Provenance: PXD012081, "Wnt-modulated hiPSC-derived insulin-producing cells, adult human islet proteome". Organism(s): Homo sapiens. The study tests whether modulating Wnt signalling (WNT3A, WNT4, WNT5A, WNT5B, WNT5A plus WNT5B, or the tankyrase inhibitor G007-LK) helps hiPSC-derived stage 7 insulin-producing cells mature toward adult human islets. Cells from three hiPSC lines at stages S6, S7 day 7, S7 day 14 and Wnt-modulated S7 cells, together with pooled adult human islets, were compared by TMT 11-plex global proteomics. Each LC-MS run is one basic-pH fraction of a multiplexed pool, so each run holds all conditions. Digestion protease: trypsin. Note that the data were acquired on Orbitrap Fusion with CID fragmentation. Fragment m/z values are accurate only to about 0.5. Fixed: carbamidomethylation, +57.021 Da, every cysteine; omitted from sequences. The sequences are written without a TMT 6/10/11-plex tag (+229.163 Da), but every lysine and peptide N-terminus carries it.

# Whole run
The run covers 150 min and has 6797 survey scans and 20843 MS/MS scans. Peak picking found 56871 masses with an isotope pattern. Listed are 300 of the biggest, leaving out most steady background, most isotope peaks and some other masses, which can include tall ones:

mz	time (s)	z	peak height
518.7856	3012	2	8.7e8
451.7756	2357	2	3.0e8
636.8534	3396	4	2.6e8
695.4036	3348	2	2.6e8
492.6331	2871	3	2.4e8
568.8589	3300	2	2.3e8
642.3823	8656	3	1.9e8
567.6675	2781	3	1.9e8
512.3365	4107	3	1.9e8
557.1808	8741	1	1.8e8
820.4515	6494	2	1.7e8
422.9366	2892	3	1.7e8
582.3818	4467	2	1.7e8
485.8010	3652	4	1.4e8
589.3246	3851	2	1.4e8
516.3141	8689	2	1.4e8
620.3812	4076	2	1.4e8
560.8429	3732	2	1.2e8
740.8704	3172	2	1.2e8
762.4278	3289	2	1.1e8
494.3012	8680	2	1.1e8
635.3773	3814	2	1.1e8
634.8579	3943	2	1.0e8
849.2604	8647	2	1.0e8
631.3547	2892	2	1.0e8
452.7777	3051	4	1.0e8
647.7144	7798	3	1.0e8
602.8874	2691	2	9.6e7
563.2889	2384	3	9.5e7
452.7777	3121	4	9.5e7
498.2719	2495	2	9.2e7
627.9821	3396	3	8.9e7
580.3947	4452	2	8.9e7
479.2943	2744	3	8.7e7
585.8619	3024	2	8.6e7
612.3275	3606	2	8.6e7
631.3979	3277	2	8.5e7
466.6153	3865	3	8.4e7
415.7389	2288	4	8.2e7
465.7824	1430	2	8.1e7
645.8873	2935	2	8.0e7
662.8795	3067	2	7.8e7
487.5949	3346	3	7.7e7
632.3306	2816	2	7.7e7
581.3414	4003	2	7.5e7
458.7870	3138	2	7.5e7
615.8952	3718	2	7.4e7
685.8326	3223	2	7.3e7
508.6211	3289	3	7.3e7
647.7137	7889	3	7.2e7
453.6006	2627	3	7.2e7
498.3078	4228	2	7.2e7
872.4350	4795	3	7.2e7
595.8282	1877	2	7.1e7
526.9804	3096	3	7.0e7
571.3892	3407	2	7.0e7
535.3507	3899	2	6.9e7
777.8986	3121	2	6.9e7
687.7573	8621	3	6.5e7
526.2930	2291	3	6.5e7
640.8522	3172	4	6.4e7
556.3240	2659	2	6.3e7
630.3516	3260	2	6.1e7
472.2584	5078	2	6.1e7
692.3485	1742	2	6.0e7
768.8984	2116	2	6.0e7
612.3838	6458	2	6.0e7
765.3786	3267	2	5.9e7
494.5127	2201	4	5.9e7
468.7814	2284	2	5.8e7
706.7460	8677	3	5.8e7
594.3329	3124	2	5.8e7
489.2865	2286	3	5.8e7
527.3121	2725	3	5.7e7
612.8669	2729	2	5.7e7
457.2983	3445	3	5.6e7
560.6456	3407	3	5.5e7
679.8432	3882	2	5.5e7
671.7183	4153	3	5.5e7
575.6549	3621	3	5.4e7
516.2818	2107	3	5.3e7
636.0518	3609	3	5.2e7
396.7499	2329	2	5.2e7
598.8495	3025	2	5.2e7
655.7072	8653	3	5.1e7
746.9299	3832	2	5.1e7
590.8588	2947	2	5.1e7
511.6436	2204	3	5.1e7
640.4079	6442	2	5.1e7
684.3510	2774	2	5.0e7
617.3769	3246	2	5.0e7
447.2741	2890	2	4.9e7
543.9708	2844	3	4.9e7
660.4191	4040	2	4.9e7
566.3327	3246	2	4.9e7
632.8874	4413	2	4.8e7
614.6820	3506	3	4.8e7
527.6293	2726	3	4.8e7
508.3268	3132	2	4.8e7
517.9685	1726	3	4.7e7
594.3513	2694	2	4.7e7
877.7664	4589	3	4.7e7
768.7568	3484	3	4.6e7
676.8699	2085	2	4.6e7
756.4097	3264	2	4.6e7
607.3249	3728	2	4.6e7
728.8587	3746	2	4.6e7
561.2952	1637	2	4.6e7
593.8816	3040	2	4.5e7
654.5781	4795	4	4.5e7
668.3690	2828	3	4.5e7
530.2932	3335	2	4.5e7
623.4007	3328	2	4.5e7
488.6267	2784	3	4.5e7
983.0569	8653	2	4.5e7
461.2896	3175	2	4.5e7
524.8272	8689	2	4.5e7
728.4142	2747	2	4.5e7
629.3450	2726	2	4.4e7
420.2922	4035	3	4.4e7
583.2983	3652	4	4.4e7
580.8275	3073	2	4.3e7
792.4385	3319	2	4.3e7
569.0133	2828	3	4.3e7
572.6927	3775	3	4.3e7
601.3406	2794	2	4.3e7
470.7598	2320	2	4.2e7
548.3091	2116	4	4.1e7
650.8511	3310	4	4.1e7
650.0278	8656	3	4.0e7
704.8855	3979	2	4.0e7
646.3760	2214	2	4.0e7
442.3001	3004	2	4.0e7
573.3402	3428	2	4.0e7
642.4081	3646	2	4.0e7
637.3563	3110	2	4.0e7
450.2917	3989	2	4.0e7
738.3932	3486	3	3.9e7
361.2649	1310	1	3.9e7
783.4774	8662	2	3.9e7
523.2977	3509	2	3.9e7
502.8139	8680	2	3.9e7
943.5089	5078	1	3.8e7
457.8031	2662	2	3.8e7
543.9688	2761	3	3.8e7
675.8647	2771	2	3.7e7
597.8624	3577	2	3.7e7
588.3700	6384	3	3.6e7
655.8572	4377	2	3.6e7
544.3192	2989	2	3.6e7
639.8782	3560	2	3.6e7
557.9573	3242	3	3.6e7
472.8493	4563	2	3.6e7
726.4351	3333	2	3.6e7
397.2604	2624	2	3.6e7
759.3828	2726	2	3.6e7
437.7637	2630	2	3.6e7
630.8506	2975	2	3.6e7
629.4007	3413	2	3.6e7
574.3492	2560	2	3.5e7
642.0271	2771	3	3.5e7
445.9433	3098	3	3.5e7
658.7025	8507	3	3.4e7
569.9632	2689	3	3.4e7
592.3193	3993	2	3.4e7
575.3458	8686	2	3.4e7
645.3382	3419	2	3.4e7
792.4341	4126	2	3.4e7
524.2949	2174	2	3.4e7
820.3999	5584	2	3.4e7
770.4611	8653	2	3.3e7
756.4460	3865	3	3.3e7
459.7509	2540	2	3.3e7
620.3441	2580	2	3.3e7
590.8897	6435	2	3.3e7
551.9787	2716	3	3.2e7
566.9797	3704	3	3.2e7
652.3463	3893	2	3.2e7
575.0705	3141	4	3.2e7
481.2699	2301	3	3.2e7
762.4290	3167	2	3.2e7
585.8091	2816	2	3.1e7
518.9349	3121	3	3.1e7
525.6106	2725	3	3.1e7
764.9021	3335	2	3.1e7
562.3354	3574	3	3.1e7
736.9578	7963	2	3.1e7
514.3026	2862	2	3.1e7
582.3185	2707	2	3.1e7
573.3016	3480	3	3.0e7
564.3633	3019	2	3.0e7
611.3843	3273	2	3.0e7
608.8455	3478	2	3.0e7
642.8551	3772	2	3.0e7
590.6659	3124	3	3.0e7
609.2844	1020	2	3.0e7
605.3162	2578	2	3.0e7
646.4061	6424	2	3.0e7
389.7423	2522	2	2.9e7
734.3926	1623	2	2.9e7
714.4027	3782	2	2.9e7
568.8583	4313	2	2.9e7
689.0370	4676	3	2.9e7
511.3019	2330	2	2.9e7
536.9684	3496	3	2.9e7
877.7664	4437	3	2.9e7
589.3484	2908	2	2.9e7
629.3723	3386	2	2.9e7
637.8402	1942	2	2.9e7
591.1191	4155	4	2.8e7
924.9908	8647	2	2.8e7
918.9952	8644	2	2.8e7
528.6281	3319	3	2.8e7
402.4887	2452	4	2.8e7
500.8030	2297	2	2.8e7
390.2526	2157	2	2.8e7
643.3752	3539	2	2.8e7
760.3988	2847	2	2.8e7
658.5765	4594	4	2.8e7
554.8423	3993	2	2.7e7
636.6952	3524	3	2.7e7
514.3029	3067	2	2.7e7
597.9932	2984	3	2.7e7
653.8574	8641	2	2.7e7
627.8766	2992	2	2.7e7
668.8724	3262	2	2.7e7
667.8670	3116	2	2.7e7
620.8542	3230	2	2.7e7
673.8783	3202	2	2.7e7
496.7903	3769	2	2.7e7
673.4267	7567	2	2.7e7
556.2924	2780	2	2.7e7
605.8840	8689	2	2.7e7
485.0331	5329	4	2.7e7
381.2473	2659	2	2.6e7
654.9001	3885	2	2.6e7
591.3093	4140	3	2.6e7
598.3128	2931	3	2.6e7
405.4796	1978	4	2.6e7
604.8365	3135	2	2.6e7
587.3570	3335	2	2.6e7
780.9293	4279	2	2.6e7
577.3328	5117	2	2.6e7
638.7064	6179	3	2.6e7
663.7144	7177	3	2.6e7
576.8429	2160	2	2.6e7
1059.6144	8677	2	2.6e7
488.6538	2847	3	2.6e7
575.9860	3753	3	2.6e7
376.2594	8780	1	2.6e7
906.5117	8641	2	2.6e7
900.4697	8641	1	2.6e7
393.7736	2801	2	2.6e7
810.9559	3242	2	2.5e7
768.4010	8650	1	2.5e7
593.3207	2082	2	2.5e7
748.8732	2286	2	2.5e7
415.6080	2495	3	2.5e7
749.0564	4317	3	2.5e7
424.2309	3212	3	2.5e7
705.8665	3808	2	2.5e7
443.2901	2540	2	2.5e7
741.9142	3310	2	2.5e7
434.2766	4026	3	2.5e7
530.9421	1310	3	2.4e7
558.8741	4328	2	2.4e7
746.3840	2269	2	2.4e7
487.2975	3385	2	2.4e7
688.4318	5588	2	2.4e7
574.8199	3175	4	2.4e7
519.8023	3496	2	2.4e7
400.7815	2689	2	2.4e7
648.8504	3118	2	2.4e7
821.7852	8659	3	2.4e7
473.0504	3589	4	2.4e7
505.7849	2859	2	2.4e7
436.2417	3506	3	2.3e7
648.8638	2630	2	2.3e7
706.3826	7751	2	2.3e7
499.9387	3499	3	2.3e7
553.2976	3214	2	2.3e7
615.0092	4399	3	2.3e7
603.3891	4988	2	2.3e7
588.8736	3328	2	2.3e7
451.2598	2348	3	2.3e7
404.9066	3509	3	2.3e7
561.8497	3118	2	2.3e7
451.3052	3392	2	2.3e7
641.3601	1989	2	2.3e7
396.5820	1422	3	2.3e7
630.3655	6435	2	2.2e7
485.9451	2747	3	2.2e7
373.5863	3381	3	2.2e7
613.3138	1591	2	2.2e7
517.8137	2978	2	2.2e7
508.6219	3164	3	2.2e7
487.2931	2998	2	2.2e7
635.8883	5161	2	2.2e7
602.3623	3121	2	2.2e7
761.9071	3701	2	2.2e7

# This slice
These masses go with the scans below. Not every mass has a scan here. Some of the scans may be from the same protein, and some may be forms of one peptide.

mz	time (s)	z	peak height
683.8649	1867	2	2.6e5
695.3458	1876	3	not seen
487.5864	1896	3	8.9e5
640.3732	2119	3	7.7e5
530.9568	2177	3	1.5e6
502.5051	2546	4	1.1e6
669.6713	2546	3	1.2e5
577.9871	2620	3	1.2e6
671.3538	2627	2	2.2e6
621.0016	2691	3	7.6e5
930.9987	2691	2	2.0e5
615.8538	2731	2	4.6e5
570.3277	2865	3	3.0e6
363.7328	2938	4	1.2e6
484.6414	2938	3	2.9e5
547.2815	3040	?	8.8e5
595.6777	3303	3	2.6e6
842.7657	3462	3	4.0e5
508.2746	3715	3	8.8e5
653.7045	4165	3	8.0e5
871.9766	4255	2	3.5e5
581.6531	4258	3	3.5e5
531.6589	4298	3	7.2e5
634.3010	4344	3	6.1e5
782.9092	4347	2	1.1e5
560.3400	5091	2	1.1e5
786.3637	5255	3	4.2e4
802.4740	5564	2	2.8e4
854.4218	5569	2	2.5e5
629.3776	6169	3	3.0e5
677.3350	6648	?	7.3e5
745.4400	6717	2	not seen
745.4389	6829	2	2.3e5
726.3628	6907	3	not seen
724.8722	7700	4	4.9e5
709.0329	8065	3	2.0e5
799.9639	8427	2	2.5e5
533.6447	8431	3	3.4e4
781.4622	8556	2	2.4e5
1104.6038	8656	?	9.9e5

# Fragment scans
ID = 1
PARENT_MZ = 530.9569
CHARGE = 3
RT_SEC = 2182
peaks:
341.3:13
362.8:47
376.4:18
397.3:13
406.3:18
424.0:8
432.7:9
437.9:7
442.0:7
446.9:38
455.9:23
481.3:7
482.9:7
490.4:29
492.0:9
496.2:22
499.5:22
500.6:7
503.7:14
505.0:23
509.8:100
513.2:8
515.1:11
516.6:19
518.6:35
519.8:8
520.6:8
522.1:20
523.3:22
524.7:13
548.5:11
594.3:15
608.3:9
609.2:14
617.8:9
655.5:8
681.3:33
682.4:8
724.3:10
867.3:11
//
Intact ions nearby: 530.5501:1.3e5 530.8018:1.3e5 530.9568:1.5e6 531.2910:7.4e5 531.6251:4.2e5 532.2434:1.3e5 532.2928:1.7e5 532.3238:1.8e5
Fragment ions: 376.4 y1 +K, 523.3 y2 +M[Oxidation], 594.3 y3 +A, 681.3 y4 +S, 341.3 y4 2+, 492.0 y7 2+ +N[Deamidated]SV, 548.5 y8 2+ +I, 496.2 b2 +EH, 609.2 b3 +I, 724.3 b4 +N[Deamidated], 362.8 b4 2+, 406.3 b5 2+ +S, 455.9 b6 2+ +V, 499.5 b7 2+ +S, 482.9 y7-H2O 2+, 397.3 b5-H2O 2+, 446.9 b6-H2O 2+, 490.4 b7-H2O 2+, 682.4 y4 iso1
Top hit: EHIN[Deamidated]SVSAM[Oxidation]K
Conf.: 98%
Other candidates: none in contention
Protein: Cytoplasmic dynein 1 heavy chain 1 (DYNC1H1, Q14204)

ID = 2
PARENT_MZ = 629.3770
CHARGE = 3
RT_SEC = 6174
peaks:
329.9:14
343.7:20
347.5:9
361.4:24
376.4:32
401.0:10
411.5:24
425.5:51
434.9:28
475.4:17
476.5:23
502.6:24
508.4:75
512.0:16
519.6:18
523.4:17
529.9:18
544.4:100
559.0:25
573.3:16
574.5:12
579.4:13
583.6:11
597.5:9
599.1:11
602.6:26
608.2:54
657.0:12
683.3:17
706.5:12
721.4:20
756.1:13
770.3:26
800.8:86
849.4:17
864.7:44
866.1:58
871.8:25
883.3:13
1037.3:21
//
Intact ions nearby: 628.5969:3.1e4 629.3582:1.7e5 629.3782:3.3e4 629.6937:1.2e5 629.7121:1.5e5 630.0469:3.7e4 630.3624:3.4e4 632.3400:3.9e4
Fragment ions: 376.4 y1 +K, 523.4 y2 +F, 683.3 y3 +C, 770.3 y4 +S, 883.3 y5 +L, 519.6 y7 2+ +PG, 343.7 b2 2+ +KV, 849.4 b3 +Y, 425.5 b3 2+, 502.6 b5 2+ +PG, 559.0 b6 2+ +L, 602.6 b7 2+ +S, 756.1 b9 2+ +CF
Top hit: KVYPGLSCFK
Conf.: 99%
Other candidates: none in contention
Protein: Histone acetyltransferase KAT2A (KAT2A, Q92830) (or a close relative)

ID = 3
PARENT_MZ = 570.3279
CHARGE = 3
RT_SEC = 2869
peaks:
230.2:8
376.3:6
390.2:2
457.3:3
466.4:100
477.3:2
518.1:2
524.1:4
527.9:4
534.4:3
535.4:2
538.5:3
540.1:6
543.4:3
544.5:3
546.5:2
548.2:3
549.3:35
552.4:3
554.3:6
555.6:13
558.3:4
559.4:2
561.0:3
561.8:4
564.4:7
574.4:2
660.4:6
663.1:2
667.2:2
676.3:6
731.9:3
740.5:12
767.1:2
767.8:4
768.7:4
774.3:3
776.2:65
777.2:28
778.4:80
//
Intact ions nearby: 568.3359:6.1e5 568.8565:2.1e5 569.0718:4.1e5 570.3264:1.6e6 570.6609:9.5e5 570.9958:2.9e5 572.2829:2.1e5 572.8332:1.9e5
Fragment ions: 376.3 y1 +K, 574.4 y3 +PT, 466.4 y4 2+ +K, 524.1 y5 2+ +D, 660.4 y7 2+ +CL, 390.2 b1 +C, 778.4 b4 +CLD
Top hit: CCLDKPTK
Conf.: 99%
Other candidates: none in contention
Protein: TRPM8 channel-associated factor 1 (TCAF1, Q9Y4C2)

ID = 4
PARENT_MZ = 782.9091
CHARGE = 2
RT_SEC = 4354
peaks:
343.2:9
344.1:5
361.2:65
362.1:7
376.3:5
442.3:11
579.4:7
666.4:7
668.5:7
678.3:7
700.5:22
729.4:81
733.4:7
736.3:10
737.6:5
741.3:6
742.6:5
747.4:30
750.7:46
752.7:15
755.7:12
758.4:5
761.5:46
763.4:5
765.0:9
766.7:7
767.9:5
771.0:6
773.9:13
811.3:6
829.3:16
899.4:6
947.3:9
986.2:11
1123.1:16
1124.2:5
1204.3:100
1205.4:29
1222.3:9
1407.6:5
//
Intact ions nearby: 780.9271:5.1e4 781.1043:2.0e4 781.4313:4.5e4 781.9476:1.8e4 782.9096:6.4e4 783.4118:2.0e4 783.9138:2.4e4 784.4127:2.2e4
Fragment ions: 361.2 y2 +WR, 736.3 y5 +PYD, 899.4 y6 +Y, 986.2 y7 +S, 1222.3 y9 +VH, 343.2 b1 +L, 442.3 b2 +V, 579.4 b3 +H, 666.4 b4 +S, 829.3 b5 +Y, 1204.3 b8 +PYD, 811.3 b5-H2O, 773.9 precursor-H2O 2+, 362.1 y2 iso1, 1205.4 b8 iso1
Top hit: LVHSYPYDWR
Conf.: 99%
Other candidates: none in contention
Protein: Isoleucine--tRNA ligase, mitochondrial (IARS2, Q9NSE4)

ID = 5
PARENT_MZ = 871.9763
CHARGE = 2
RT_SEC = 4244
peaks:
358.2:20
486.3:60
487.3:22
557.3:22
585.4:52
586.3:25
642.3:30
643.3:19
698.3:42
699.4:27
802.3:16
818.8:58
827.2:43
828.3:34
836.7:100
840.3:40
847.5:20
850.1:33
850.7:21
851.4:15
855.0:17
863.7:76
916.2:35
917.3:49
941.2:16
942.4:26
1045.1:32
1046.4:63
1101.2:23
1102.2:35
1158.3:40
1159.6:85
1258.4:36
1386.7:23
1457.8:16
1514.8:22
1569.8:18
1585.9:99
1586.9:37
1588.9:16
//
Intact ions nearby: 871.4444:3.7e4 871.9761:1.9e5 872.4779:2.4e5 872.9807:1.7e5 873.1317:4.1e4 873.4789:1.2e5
Fragment ions: 642.3 y6, 802.3 y7 +C, 916.2 y8 +N, 1045.1 y9 +E, 1158.3 y10 +I, 358.2 b2 +GA, 585.4 b4 +QV, 698.3 b5 +I, 827.2 b6 +E, 941.2 b7 +N, 1101.2 b8 +C, 557.3 a4, 863.7 precursor-NH3 2+, 586.3 b4 iso1
Top hit: GAQVIENCPVTGIR
Conf.: 99%
Other candidates: none in contention
Protein: Sarcosine dehydrogenase, mitochondrial (SARDH, Q9UL12)

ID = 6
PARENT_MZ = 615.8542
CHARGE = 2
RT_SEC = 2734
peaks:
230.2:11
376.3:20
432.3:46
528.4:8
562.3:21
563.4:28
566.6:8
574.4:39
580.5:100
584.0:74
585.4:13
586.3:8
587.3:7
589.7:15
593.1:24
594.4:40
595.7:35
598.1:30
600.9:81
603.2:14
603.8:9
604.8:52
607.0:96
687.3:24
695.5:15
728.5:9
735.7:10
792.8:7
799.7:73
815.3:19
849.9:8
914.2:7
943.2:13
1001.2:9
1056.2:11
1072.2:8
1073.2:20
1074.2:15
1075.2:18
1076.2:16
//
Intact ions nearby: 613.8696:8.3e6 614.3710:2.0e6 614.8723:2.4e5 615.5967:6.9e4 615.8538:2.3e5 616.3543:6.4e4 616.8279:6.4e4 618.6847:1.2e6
Fragment ions: 728.5 y6, 799.7 y7 +A, 432.3 b2 +SD, 574.4 b4 +AA, 687.3 b5 +L, 815.3 b6 +Q, 607.0 precursor-H2O 2+
Top hit: SDAALQQLR
Conf.: 99%
Other candidates: none in contention
Protein: Fanconi anemia group G protein (FANCG, O15287)

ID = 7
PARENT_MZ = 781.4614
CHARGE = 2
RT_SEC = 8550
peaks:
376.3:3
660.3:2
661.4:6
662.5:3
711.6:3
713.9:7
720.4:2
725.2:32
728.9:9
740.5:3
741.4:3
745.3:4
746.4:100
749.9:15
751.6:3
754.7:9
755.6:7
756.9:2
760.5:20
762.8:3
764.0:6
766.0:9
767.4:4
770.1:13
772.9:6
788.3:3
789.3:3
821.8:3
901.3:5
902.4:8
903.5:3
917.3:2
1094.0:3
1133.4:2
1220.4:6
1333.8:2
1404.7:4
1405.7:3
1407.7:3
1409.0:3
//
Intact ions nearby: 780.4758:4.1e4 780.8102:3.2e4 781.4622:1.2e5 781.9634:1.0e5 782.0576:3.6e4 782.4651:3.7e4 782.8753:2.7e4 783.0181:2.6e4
Fragment ions: 661.4 y5, 902.4 y7 +QI, 660.3 b4, 788.3 b5 +Q, 901.3 b6 +I, 770.1 b5-H2O, 662.5 y5 iso1, 903.5 y7 iso1
Top hit: LSTEQIPILYR
Conf.: 90%
Other candidates: none in contention
Protein: Glutamine--fructose-6-phosphate aminotransferase [isomerizing] 2 (GFPT2, O94808)

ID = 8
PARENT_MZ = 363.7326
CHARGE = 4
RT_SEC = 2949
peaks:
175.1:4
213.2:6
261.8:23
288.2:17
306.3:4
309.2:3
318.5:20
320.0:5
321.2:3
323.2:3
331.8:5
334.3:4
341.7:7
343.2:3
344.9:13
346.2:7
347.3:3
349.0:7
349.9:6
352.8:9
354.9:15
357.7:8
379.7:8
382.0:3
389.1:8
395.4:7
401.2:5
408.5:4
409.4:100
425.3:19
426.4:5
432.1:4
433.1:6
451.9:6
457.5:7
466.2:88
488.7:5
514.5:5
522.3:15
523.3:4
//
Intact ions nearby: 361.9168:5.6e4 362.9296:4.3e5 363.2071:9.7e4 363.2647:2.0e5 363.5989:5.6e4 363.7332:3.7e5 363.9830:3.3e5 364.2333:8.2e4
Fragment ions: 175.1 y1 +R, 288.2 y2 +L, 425.3 y3 +H, 522.3 y4 +P, 261.8 y4 2+, 318.5 y5 2+ +L, 344.9 b2 2+ +TK, 409.4 b3 2+ +E, 466.2 b4 2+ +L, 389.1 b6 3+ +PH, 426.4 y3 iso1, 523.3 y4 iso1
Top hit: TKELPHLR
Conf.: 99%
Other candidates: none in contention
Protein: Unconventional myosin-Va (MYO5A, Q9Y4I1)

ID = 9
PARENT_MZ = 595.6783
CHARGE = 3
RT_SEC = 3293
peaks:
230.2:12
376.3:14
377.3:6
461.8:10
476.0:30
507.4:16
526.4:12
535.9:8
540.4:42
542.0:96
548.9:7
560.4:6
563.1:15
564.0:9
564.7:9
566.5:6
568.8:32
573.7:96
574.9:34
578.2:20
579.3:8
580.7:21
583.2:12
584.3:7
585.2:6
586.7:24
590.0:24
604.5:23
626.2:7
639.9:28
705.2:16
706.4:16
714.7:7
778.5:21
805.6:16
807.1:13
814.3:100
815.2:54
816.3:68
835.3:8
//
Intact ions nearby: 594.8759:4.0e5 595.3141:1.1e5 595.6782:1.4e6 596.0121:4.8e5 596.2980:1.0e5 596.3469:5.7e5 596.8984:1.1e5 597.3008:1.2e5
Fragment ions: 376.3 y1 +K, 507.4 y2 +M, 578.2 y3 +A, 835.3 y5 +EQ, 526.4 y7 2+ +SE, 705.2 y8 2+ +K, 476.0 b4 2+, 540.4 b5 2+ +E, 604.5 b6 2+ +Q, 639.9 b7 2+ +A, 560.4 y3-H2O, 590.0 precursor-H2O 3+, 579.3 y3 iso1
Top hit: FKSEEQAMK
Conf.: 99%
Other candidates: none in contention
Protein: RNA-binding protein 12B (RBM12B, Q8IXT5)

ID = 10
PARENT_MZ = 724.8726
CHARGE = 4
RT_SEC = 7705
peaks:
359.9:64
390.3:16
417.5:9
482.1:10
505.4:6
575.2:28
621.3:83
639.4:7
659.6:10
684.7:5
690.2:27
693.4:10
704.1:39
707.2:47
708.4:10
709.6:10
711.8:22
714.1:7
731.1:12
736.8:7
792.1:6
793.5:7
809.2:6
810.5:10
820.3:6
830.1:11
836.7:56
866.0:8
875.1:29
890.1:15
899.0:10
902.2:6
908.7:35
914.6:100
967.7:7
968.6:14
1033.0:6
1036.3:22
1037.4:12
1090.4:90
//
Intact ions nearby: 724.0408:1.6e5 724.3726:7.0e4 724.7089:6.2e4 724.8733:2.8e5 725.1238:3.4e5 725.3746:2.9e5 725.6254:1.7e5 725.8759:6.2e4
Fragment ions: 390.3 y3 +QSR, 505.4 y4 +D, 359.9 y6 2+ +GR, 417.5 y7 2+ +D, 639.4 y11 2+, 621.3 y14 3+ +LLK, 659.6 y15 3+ +D, 707.2 b4, 820.3 b5 +I, 1036.3 b7 +TD, 810.5 b10 2+ +LLK, 875.1 b11 2+ +E, 1033.0 b14 2+ +GEE, 1090.4 b15 2+ +D, 836.7 b18 3+ +GRD, 690.2 b4-NH3, 708.4 b4 iso1, 1037.4 b7 iso1
Top hit: YQADITDLLKEGEEDGRDQSR
Conf.: 99%
Other candidates: none in contention
Protein: Metastasis-associated protein MTA1 (MTA1, Q13330)

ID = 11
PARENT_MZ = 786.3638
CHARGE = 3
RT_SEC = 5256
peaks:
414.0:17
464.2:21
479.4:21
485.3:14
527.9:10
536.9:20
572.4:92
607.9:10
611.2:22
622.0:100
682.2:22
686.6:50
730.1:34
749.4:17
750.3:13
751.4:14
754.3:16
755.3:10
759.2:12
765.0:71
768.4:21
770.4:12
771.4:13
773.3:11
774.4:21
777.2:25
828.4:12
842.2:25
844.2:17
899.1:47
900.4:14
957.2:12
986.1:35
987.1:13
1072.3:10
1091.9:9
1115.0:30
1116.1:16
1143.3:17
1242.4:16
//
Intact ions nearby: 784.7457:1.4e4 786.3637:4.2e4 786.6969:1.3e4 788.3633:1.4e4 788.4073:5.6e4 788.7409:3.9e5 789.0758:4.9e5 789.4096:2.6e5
Fragment ions: 464.2 y3 +CER, 682.2 y5 +AM[Oxidation], 842.2 y6 +C, 899.1 y7 +G, 986.1 y8 +S, 607.9 y10 2+ +VE, 414.0 b2 +AL, 485.3 b3 +A, 773.3 b7, 844.2 b8 +A, 957.2 b9 +L, 1072.3 b10 +D, 536.9 b10 2+, 1143.3 b11 +A, 1242.4 b12 +V, 622.0 b12 2+, 686.6 b13 2+ +E, 730.1 b14 2+ +S, 1091.9 b20 2+, 527.9 b10-H2O 2+, 749.4 b15-H2O 2+, 572.4 b11 2+ or b4, 611.2 y4 or b5-H2O, 987.1 y8 iso1
Top hit: ALASGGSALDAVESGCAM[Oxidation]CER
Conf.: 99%
Other candidates: none in contention
Protein: N(4)-(beta-N-acetylglucosaminyl)-L-asparaginase (AGA, P20933)

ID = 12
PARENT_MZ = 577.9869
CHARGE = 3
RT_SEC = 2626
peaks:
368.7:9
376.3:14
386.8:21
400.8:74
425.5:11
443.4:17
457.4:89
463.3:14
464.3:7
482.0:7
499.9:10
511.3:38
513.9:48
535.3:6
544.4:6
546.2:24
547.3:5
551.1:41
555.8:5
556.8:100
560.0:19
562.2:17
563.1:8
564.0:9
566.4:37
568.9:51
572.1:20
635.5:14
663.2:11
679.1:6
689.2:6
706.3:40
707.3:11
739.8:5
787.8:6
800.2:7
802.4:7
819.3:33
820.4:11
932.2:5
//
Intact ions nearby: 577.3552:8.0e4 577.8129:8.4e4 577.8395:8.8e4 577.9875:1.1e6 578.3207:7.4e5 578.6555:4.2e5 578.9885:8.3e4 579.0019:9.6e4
Fragment ions: 376.3 y1 +K, 463.3 y2 +S, 706.3 y4 +EN, 819.3 y5 +I, 663.2 b4, 800.2 b5 +H, 400.8 b5 2+, 457.4 b6 2+ +L, 513.9 b7 2+ +I, 635.5 b9 2+ +EN, 679.1 b10 2+ +S, 689.2 y4-NH3, 802.4 y5-NH3, 572.1 precursor-H2O 3+, 707.3 y4 iso1, 820.4 y5 iso1
Top hit: SM[Oxidation]AQHLIENSK
Conf.: 99%
Other candidates: none in contention
Protein: Dedicator of cytokinesis protein 9 (DOCK9, Q9BZ29)

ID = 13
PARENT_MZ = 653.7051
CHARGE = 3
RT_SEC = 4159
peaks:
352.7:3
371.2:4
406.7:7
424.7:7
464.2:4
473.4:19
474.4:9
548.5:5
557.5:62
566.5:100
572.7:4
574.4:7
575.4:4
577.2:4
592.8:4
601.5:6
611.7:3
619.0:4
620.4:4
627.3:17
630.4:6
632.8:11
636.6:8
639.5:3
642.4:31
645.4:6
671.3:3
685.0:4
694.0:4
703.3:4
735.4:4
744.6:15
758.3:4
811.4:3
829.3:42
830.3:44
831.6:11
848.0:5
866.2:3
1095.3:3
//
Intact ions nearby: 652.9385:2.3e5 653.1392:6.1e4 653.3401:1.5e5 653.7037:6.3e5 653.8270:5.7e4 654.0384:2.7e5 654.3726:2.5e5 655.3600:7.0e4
Fragment ions: 473.4 y2 +PK, 574.4 y3 +T, 601.5 y10 2+, 671.3 b4, 829.3 b6 +SA, 703.3 y4-H2O, 811.4 b6-H2O
Top hit: ITQVSAPPAGSM[Oxidation]TPK
Conf.: 90%
Other candidates: none in contention
Protein: PTB domain-containing engulfment adapter protein 1 (GULP1, Q9UBP9)

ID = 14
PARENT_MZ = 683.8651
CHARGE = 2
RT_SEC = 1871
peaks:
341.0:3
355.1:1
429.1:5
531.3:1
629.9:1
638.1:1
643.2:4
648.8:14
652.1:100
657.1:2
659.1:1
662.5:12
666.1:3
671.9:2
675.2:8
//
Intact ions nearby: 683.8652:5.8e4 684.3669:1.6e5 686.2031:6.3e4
Fragment ions: none made
Top hit: TAEQVM[Oxidation]ISSR
Conf.: 60%
Other candidates: none in contention
Protein: Flavin-containing monooxygenase 3 (FMO3, P31513), if the peptide is right

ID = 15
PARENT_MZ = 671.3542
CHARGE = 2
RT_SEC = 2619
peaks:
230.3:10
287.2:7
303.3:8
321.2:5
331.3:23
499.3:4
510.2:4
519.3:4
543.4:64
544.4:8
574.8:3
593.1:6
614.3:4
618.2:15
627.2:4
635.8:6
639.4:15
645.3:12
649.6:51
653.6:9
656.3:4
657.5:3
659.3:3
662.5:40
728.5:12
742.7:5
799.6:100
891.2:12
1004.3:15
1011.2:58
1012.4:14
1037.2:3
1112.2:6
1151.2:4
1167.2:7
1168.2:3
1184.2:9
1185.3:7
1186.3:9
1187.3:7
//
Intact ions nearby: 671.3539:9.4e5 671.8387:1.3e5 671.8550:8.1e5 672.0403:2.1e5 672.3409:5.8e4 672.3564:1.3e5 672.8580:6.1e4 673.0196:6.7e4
Fragment ions: 614.3 y4, 799.6 y6 +GQ, 1011.2 y8 +PD, 331.3 b1 +T, 543.4 b3 +PD, 728.5 b5 +GQ, 891.2 b6 +Y, 1004.3 b7 +I, 321.2 y2-NH3, 303.3 a1, 662.5 precursor-H2O 2+, 544.4 b3 iso1
Top hit: TPDGQYIYR
Conf.: 99%
Other candidates: none in contention
Protein: Chromosome transmission fidelity protein 18 homolog (CHTF18, Q8WVB6)

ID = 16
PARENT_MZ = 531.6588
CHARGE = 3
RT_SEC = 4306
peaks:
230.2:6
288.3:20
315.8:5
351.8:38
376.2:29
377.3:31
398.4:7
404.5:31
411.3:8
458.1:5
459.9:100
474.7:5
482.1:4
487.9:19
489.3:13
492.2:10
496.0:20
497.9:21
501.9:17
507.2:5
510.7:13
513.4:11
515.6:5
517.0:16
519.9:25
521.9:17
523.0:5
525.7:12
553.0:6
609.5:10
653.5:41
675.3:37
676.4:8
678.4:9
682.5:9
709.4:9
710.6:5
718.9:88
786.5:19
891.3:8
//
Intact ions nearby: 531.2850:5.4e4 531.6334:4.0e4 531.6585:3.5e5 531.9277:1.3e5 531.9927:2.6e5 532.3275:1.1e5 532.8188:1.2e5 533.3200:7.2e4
Fragment ions: 376.2 y1 +K, 489.3 y2 +L, 675.3 y3 +W, 351.8 b2 2+ +KD, 459.9 b4 2+ +TD, 553.0 b5 2+ +W, 609.5 b6 2+ +L, 786.5 b3-NH3, 525.7 precursor-H2O 3+, 676.4 y3 iso1
Top hit: KDTDWLK
Conf.: 98%
Other candidates: none in contention
Protein: Collectin-12 (COLEC12, Q5KU26)

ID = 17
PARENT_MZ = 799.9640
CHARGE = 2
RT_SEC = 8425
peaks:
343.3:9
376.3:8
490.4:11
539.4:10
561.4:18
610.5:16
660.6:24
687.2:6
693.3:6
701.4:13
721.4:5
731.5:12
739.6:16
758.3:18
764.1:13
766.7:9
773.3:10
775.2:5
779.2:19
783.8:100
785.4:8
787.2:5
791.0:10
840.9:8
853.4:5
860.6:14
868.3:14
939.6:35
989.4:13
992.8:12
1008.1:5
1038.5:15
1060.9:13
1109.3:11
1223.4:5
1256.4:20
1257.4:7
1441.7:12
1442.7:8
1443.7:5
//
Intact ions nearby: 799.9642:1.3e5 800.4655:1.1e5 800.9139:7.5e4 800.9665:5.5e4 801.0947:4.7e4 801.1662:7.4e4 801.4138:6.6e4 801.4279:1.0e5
Fragment ions: 376.3 y1 +K, 539.4 y2 +Y, 610.5 y3 +A, 739.6 y4 +E, 868.3 y5 +E, 939.6 y6 +A, 1038.5 y7 +V, 343.3 b1 +I, 490.4 b2 +F, 561.4 b3 +A, 660.6 b4 +V, 731.5 b5 +A, 860.6 b6 +E, 989.4 b7 +E, 721.4 y4-H2O, 791.0 precursor-H2O 2+
Top hit: IFAVAEEAYK
Conf.: 99%
Other candidates: none in contention
Protein: Unconventional myosin-Va (MYO5A, Q9Y4I1) (or a close relative)

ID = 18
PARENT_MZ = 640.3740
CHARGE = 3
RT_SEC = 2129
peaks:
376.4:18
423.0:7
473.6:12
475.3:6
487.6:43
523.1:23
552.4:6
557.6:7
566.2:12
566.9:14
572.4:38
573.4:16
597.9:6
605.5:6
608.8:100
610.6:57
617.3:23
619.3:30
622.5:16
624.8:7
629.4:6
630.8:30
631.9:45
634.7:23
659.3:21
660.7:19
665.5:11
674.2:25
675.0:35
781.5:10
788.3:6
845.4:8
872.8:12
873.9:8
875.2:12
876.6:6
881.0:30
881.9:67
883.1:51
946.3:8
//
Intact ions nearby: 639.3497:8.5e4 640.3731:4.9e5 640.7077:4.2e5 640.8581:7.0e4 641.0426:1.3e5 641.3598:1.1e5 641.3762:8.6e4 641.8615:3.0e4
Fragment ions: 376.4 y1 +K, 475.3 y2 +V, 572.4 y3 +P, 659.3 y4 +S, 788.3 y5 +E, 875.2 y6 +S, 473.6 y7 2+ +A, 423.0 b3 2+ +EKQ, 487.6 b4 2+ +E, 523.1 b5 2+ +A, 566.2 b6 2+ +S, 630.8 b7 2+ +E, 674.2 b8 2+ +S, 665.5 b8-H2O 2+, 634.7 precursor-H2O 3+, 573.4 y3 iso1
Top hit: EKQEASESPVK
Conf.: 99%
Other candidates: none in contention
Protein: Forkhead box protein K2 (FOXK2, Q01167)

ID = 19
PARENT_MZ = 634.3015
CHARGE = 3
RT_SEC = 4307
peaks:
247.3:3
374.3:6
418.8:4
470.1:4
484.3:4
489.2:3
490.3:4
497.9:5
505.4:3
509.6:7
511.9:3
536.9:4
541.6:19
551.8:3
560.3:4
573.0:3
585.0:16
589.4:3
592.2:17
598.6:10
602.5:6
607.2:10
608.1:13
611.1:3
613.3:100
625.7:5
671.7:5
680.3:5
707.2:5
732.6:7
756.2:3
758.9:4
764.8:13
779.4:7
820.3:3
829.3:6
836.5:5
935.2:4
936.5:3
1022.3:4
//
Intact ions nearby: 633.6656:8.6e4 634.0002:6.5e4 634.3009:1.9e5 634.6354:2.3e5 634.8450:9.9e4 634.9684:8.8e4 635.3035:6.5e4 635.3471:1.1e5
Fragment ions: 489.2 y4, 560.3 y5 +A, 707.2 y6 +M[Oxidation], 820.3 y7 +L, 935.2 y8 +D, 536.9 y9 2+ +H, 611.1 b3 +YM[Oxidation]A, 829.3 b5 +FA, 541.6 b7 2+ +HD, 764.8 b11 2+
Top hit: YM[Oxidation]AFAHDLM[Oxidation]ADAQR
Conf.: 99%
Other candidates: none in contention
Protein: Arylsulfatase A (ARSA, P15289)

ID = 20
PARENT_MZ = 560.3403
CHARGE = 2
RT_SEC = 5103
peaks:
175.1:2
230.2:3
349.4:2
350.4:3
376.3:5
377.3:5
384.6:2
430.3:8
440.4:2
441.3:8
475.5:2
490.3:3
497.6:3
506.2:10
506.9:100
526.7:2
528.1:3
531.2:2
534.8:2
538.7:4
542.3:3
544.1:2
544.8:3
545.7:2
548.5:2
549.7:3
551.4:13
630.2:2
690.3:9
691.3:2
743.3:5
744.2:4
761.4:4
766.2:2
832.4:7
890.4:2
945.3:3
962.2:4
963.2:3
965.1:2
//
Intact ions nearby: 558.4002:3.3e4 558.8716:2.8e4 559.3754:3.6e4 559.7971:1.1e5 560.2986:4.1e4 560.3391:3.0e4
Fragment ions: 175.1 y1 +R, 430.3 y4 +AAI, 490.3 b2 +FL, 690.3 b4 +AE, 761.4 b5 +A, 832.4 b6 +A, 542.3 y5-NH3, 551.4 precursor-H2O 2+, 691.3 b4 iso1
Top hit: FLAEAAIR
Conf.: 99%
Other candidates: none in contention
Protein: Mechanosensitive cation channel TMEM63B (TMEM63B, Q5T3F8)

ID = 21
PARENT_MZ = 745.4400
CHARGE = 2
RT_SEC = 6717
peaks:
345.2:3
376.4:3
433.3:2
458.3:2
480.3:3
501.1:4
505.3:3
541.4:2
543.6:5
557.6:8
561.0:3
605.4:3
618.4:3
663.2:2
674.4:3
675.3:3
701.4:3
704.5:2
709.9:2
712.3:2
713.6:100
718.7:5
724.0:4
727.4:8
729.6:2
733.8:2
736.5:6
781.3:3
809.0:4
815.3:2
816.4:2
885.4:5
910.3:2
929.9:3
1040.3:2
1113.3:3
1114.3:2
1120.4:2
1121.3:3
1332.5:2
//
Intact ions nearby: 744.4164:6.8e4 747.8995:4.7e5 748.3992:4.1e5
Fragment ions: 376.4 y1 +K, 433.3 y2 +G, 675.3 y4 +LE, 345.2 b1 +D, 458.3 b2 +L, 605.4 b3 +M[Oxidation], 815.3 b5 +PL, 674.4 a4, 736.5 precursor-H2O 2+
Top hit: DLM[Oxidation]PLLEGK
Conf.: 90%
Other candidates: none in contention
Protein: Steryl-sulfatase (STS, P08842)

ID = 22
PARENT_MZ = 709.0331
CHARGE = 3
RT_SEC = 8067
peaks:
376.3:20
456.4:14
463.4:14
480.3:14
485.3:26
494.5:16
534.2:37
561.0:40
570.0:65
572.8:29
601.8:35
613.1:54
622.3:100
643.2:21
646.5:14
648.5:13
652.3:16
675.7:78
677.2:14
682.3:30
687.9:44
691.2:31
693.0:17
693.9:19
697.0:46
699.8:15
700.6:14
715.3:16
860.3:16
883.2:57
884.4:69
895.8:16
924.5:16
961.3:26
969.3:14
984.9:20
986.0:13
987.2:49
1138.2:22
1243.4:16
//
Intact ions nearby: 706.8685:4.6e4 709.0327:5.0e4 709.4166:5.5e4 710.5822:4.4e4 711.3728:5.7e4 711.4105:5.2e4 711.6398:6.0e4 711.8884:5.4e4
Fragment ions: 715.3 y6, 883.2 y8 +PA, 1138.2 y11 +PGT, 570.0 y11 2+, 884.4 y16 2+, 643.2 b3 +EHF, 987.2 b6 +ASW, 494.5 b6 2+, 622.3 b9 2+ +PGT, 895.8 b15 2+, 969.3 b6-H2O
Top hit: EHFASWPGTPAPILGCR
Conf.: 90%
Other candidates: none in contention
Protein: Protein crumbs homolog 2 (CRB2, Q5IJ48)

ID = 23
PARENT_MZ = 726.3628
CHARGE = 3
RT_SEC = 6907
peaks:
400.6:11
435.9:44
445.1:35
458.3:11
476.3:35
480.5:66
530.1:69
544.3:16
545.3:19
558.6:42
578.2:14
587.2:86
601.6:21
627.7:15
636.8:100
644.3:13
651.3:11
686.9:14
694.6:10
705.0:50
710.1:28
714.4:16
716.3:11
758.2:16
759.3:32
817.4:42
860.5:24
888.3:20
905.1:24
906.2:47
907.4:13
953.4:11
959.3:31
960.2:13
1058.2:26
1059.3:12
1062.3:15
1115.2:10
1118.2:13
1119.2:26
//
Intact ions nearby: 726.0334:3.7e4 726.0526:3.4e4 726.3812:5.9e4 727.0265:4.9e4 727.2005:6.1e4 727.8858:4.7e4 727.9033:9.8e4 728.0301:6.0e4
Fragment ions: 545.3 y5, 644.3 y6 +V, 759.3 y7 +D, 906.2 y8 +F, 1062.3 y10 +GV, 1119.2 y11 +G, 445.1 b3 +GTG, 716.3 b6 +GVD, 888.3 b8 +TA, 959.3 b9 +A, 1058.2 b10 +V, 530.1 b10 2+, 1115.2 b11 +G, 558.6 b11 2+, 587.2 b12 2+ +G, 710.1 b14 2+ +VF, 860.5 b17 2+ +DVS, 758.2 b15-H2O 2+, 817.4 b7 or b16 2+, 960.2 b9 iso1, 1059.3 b10 iso1
Top hit: GTGGVDTAAVGGVFDVSN[Ammonia-loss]ADR
Conf.: 70%
Other candidates: none in contention
Protein: Creatine kinase B-type (CKB, P12277), if the peptide is right

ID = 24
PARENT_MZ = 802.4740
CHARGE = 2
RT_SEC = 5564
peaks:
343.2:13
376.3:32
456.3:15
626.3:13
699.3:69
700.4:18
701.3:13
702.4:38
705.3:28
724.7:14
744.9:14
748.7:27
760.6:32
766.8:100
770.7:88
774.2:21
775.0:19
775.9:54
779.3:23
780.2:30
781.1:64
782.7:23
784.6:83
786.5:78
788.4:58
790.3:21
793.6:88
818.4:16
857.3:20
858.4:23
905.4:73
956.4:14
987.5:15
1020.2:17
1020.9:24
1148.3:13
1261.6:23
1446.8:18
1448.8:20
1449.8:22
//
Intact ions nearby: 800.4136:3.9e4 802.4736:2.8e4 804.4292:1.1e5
Fragment ions: 376.3 y1 +K, 705.3 y5, 818.4 y6 +L, 905.4 y7 +S, 1261.6 y10 +LQD, 343.2 b1 +L, 456.3 b2 +L, 699.3 b4 +QD, 786.5 b5 +S, 956.4 b7 +LG, 793.6 precursor-H2O 2+, 700.4 b4 iso1
Top hit: LLQDSLGGNTK
Conf.: 99%
Other candidates: none in contention
Protein: Kinesin-like protein KIF17 (KIF17, Q9P2E2)

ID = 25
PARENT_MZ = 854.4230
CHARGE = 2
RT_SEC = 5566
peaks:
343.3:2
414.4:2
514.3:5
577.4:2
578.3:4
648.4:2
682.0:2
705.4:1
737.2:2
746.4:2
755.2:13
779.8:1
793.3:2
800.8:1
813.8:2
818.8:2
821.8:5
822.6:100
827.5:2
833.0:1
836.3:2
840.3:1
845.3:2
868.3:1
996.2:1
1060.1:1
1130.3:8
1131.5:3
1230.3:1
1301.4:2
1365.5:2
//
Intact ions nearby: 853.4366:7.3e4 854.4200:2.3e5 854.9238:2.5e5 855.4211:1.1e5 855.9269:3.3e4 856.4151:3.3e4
Fragment ions: 578.3 y4, 577.4 b3 +IAY, 1130.3 b8
Top hit: IAYAGYFDQQM[Oxidation]R
Conf.: 99%
Other candidates: none in contention
Protein: Cytoplasmic dynein 1 heavy chain 1 (DYNC1H1, Q14204)

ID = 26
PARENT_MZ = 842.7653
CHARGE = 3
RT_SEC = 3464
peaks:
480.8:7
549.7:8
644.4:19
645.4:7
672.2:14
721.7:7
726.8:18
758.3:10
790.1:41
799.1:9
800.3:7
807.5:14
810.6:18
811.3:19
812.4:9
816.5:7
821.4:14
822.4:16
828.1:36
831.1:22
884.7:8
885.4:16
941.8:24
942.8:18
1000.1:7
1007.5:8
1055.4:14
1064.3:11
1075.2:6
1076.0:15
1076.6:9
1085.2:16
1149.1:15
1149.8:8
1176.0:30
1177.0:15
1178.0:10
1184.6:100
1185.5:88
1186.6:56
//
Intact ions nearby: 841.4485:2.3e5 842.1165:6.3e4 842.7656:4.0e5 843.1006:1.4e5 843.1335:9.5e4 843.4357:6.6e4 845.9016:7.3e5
Fragment ions: 644.4 y4, 758.3 y5 +N, 1075.2 y8 +TSE, 721.7 y11 2+ +SQE[Cation:Na], 799.1 y13 2+ +GV, 1000.1 y17 2+, 1064.3 y18 2+ +Q, 828.1 b6, 884.7 b15 2+, 941.8 b16 2+ +N, 1076.0 b19 2+ +PGN, 811.3 b6-NH3 or b14-H2O 2+, 645.4 y4 iso1
Top hit: GIQQATTGVSQETSENPGNK + a sodium ion in place of a proton (+21.982 Da) (site open)
Conf.: 40%
Other candidates: none in contention
Protein: Glucocorticoid receptor (NR3C1, P04150), if the peptide is right

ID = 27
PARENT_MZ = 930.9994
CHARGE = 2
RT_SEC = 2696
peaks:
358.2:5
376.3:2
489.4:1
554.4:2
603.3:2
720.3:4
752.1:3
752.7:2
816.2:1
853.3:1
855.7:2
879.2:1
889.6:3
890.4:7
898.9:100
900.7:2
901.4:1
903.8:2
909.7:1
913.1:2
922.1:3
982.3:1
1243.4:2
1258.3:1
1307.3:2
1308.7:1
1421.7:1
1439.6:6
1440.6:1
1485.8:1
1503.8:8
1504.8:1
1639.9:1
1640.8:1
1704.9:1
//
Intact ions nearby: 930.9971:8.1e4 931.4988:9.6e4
Fragment ions: 376.3 y1 +K, 489.4 y2 +L, 1503.8 y11, 922.1 precursor-H2O 2+, 1504.8 y11 iso1
Top hit: QPVGNQEM[Oxidation]ENLK
Conf.: 90%
Other candidates: none in contention
Protein: Golgin subfamily A member 3 (GOLGA3, Q08378)

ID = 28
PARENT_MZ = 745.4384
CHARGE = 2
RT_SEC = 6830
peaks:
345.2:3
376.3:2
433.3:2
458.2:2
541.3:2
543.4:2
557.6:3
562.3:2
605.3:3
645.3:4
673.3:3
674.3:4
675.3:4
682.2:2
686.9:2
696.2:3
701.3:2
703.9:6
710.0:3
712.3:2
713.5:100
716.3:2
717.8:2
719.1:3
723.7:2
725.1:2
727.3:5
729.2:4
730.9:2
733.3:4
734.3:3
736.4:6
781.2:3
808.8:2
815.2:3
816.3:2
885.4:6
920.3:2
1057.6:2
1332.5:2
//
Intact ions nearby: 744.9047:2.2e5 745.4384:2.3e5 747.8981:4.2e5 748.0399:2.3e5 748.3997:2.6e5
Same precursor as scan 21, but 2 min later. Shared peaks include that scan's b1, b2, b3, b5, y1 and y2.
Fragment ions: 376.3 y1 +K, 433.3 y2 +G, 562.3 y3 +E, 885.4 y6 +PLL, 345.2 b1 +D, 458.2 b2 +L, 605.3 b3 +M[Oxidation], 815.2 b5 +PL, 1057.6 b7 +LE, 674.3 a4, 736.4 precursor-H2O 2+
Top hit: DLM[Oxidation]PLLEGK
Conf.: 90%
Other candidates: none in contention
Protein: Steryl-sulfatase (STS, P08842)

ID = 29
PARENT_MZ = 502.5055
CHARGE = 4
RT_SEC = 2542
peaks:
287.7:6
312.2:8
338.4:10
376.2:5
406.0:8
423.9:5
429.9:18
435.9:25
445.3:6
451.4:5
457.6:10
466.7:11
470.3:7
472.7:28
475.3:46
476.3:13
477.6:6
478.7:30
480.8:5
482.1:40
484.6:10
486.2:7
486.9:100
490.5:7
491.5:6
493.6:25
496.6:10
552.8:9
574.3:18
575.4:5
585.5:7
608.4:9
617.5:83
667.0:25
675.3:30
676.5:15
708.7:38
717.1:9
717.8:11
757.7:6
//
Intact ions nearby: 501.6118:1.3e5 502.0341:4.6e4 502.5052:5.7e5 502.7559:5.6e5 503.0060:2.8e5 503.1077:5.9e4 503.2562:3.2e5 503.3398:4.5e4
Fragment ions: 312.2 y2 +HR, 475.3 y3 +Y, 574.3 y4 +V, 287.7 y4 2+, 675.3 y5 +T, 338.4 y5 2+, 552.8 b8 2+, 617.5 b9 2+ +E, 667.0 b10 2+ +V, 717.8 b11 2+ +T, 470.3 b7-H2O 2+, 608.4 b9-H2O 2+, 476.3 y3 iso1, 575.4 y4 iso1, 676.5 y5 iso1
Top hit: AM[Oxidation]LGTHTM[Oxidation]EVTVYHR
Conf.: 99%
Other candidates: none in contention
Protein: Melanocyte protein PMEL (PMEL, P40967)

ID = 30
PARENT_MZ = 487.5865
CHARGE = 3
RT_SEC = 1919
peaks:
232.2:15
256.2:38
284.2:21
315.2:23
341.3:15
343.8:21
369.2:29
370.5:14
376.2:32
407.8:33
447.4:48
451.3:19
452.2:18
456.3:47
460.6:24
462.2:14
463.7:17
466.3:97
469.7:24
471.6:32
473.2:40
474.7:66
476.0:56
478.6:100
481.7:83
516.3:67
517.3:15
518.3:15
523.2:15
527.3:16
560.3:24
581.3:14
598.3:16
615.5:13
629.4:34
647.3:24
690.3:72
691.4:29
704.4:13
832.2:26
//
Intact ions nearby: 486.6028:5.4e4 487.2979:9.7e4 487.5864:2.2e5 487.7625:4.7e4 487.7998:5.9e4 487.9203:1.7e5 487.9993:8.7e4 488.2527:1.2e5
Fragment ions: 232.2 y2 +GR, 369.2 y3 +H, 516.3 y4 +F, 629.4 y5 +L, 407.8 y7 2+ +GQ, 451.3 y8 2+ +S, 560.3 b4, 647.3 b5 +S, 704.4 b6 +G, 473.2 b8 2+ +QL, 615.5 b10 2+ +FH, 343.8 b6-H2O 2+, 481.7 precursor-H2O 3+, 517.3 y4 iso1
Top hit: GSDASGQLFHGR
Conf.: 99%
Other candidates: none in contention
Protein: 1-phosphatidylinositol 4,5-bisphosphate phosphodiesterase gamma-1 (PLCG1, P19174)

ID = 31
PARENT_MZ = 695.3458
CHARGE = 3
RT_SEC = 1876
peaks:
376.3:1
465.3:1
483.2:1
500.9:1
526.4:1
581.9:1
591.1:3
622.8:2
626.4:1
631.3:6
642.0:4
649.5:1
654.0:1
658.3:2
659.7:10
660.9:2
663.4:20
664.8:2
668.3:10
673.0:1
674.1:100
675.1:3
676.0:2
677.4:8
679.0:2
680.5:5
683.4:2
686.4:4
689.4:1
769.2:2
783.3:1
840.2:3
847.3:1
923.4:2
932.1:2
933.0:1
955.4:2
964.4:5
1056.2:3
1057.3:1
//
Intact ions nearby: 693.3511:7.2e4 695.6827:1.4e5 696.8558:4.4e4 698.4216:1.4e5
Fragment ions: 840.2 y7, 1056.2 y9 +SE, 622.8 b9 2+, 658.3 b10 2+ +A, 955.4 b15 2+, 663.4 b4-H2O, 1057.3 y9 iso1
Top hit: RPPTM[Oxidation]TVSEASYQSER
Conf.: 99%
Other candidates: none in contention
Protein: LIM domain only protein 7 (LMO7, Q8WWI1)

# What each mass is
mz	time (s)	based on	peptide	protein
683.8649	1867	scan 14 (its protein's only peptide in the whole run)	TAEQVM[Oxidation]ISSR (uncertain)	FMO3, if the peptide is right (rests on one peptide)
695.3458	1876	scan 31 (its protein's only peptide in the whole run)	RPPTM[Oxidation]TVSEASYQSER	LMO7 (rests on one peptide)
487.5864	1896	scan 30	GSDASGQLFHGR	PLCG1
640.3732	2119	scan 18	EKQEASESPVK	FOXK2
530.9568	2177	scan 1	EHIN[Deamidated]SVSAM[Oxidation]K	DYNC1H1
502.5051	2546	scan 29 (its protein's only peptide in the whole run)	AM[Oxidation]LGTHTM[Oxidation]EVTVYHR	PMEL (rests on one peptide)
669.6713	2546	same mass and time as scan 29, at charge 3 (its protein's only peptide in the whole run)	AM[Oxidation]LGTHTM[Oxidation]EVTVYHR	PMEL (rests on one peptide)
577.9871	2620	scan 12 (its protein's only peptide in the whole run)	SM[Oxidation]AQHLIENSK	DOCK9 (rests on one peptide)
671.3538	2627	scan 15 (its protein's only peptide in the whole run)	TPDGQYIYR	CHTF18 (rests on one peptide)
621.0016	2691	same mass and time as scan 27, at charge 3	QPVGNQEM[Oxidation]ENLK	GOLGA3
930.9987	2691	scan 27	QPVGNQEM[Oxidation]ENLK	GOLGA3
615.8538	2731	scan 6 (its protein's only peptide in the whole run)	SDAALQQLR	FANCG (rests on one peptide)
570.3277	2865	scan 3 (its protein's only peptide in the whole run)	CCLDKPTK	TCAF1 (rests on one peptide)
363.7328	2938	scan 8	TKELPHLR	MYO5A
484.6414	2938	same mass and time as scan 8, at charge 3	TKELPHLR	MYO5A
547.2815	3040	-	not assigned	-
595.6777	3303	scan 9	FKSEEQAMK	RBM12B
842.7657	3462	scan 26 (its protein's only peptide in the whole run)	GIQQATTGVSQETSENPGNK and a sodium ion in place of a proton (+21.982 Da), position not fixed by the fragments (only a guess)	NR3C1, if the peptide is right (rests on one peptide)
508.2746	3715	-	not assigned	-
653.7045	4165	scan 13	ITQVSAPPAGSM[Oxidation]TPK	GULP1
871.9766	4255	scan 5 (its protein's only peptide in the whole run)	GAQVIENCPVTGIR	SARDH (rests on one peptide)
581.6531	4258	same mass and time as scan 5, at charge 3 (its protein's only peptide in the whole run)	GAQVIENCPVTGIR	SARDH (rests on one peptide)
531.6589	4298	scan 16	KDTDWLK	COLEC12
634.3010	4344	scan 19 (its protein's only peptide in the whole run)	YM[Oxidation]AFAHDLM[Oxidation]ADAQR	ARSA (rests on one peptide)
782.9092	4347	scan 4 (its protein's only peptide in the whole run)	LVHSYPYDWR	IARS2 (rests on one peptide)
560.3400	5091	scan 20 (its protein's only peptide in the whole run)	FLAEAAIR	TMEM63B (rests on one peptide)
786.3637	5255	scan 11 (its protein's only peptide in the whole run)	ALASGGSALDAVESGCAM[Oxidation]CER	AGA (rests on one peptide)
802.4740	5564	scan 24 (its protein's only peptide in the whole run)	LLQDSLGGNTK	KIF17 (rests on one peptide)
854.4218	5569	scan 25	IAYAGYFDQQM[Oxidation]R	DYNC1H1
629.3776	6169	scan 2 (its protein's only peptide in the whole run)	KVYPGLSCFK	KAT2A (or a close relative) (rests on one peptide)
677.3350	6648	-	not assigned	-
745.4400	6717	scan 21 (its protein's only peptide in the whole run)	DLM[Oxidation]PLLEGK	STS (rests on one peptide)
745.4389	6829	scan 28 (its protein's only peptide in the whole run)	DLM[Oxidation]PLLEGK	STS (rests on one peptide)
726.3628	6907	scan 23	GTGGVDTAAVGGVFDVSN[Ammonia-loss]ADR (uncertain)	CKB, if the peptide is right
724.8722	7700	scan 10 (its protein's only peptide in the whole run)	YQADITDLLKEGEEDGRDQSR	MTA1 (rests on one peptide)
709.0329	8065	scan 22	EHFASWPGTPAPILGCR	CRB2
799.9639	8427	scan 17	IFAVAEEAYK	MYO5A (or a close relative)
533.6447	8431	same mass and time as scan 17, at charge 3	IFAVAEEAYK	MYO5A (or a close relative)
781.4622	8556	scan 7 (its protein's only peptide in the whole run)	LSTEQIPILYR	GFPT2 (rests on one peptide)
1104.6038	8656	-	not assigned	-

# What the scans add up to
- Scans 1 and 25: 2 peptides of Cytoplasmic dynein 1 heavy chain 1 (DYNC1H1, Q14204). These scans cover residues 1499-1508 and 3514-3525 of its 4646 residues.
- Scans 8 and 17: 2 peptides of Unconventional myosin-Va (MYO5A, Q9Y4I1). These scans cover residues 56-63 and 139-148 of its 1855 residues. 1 of the peptides could also come from a close relative.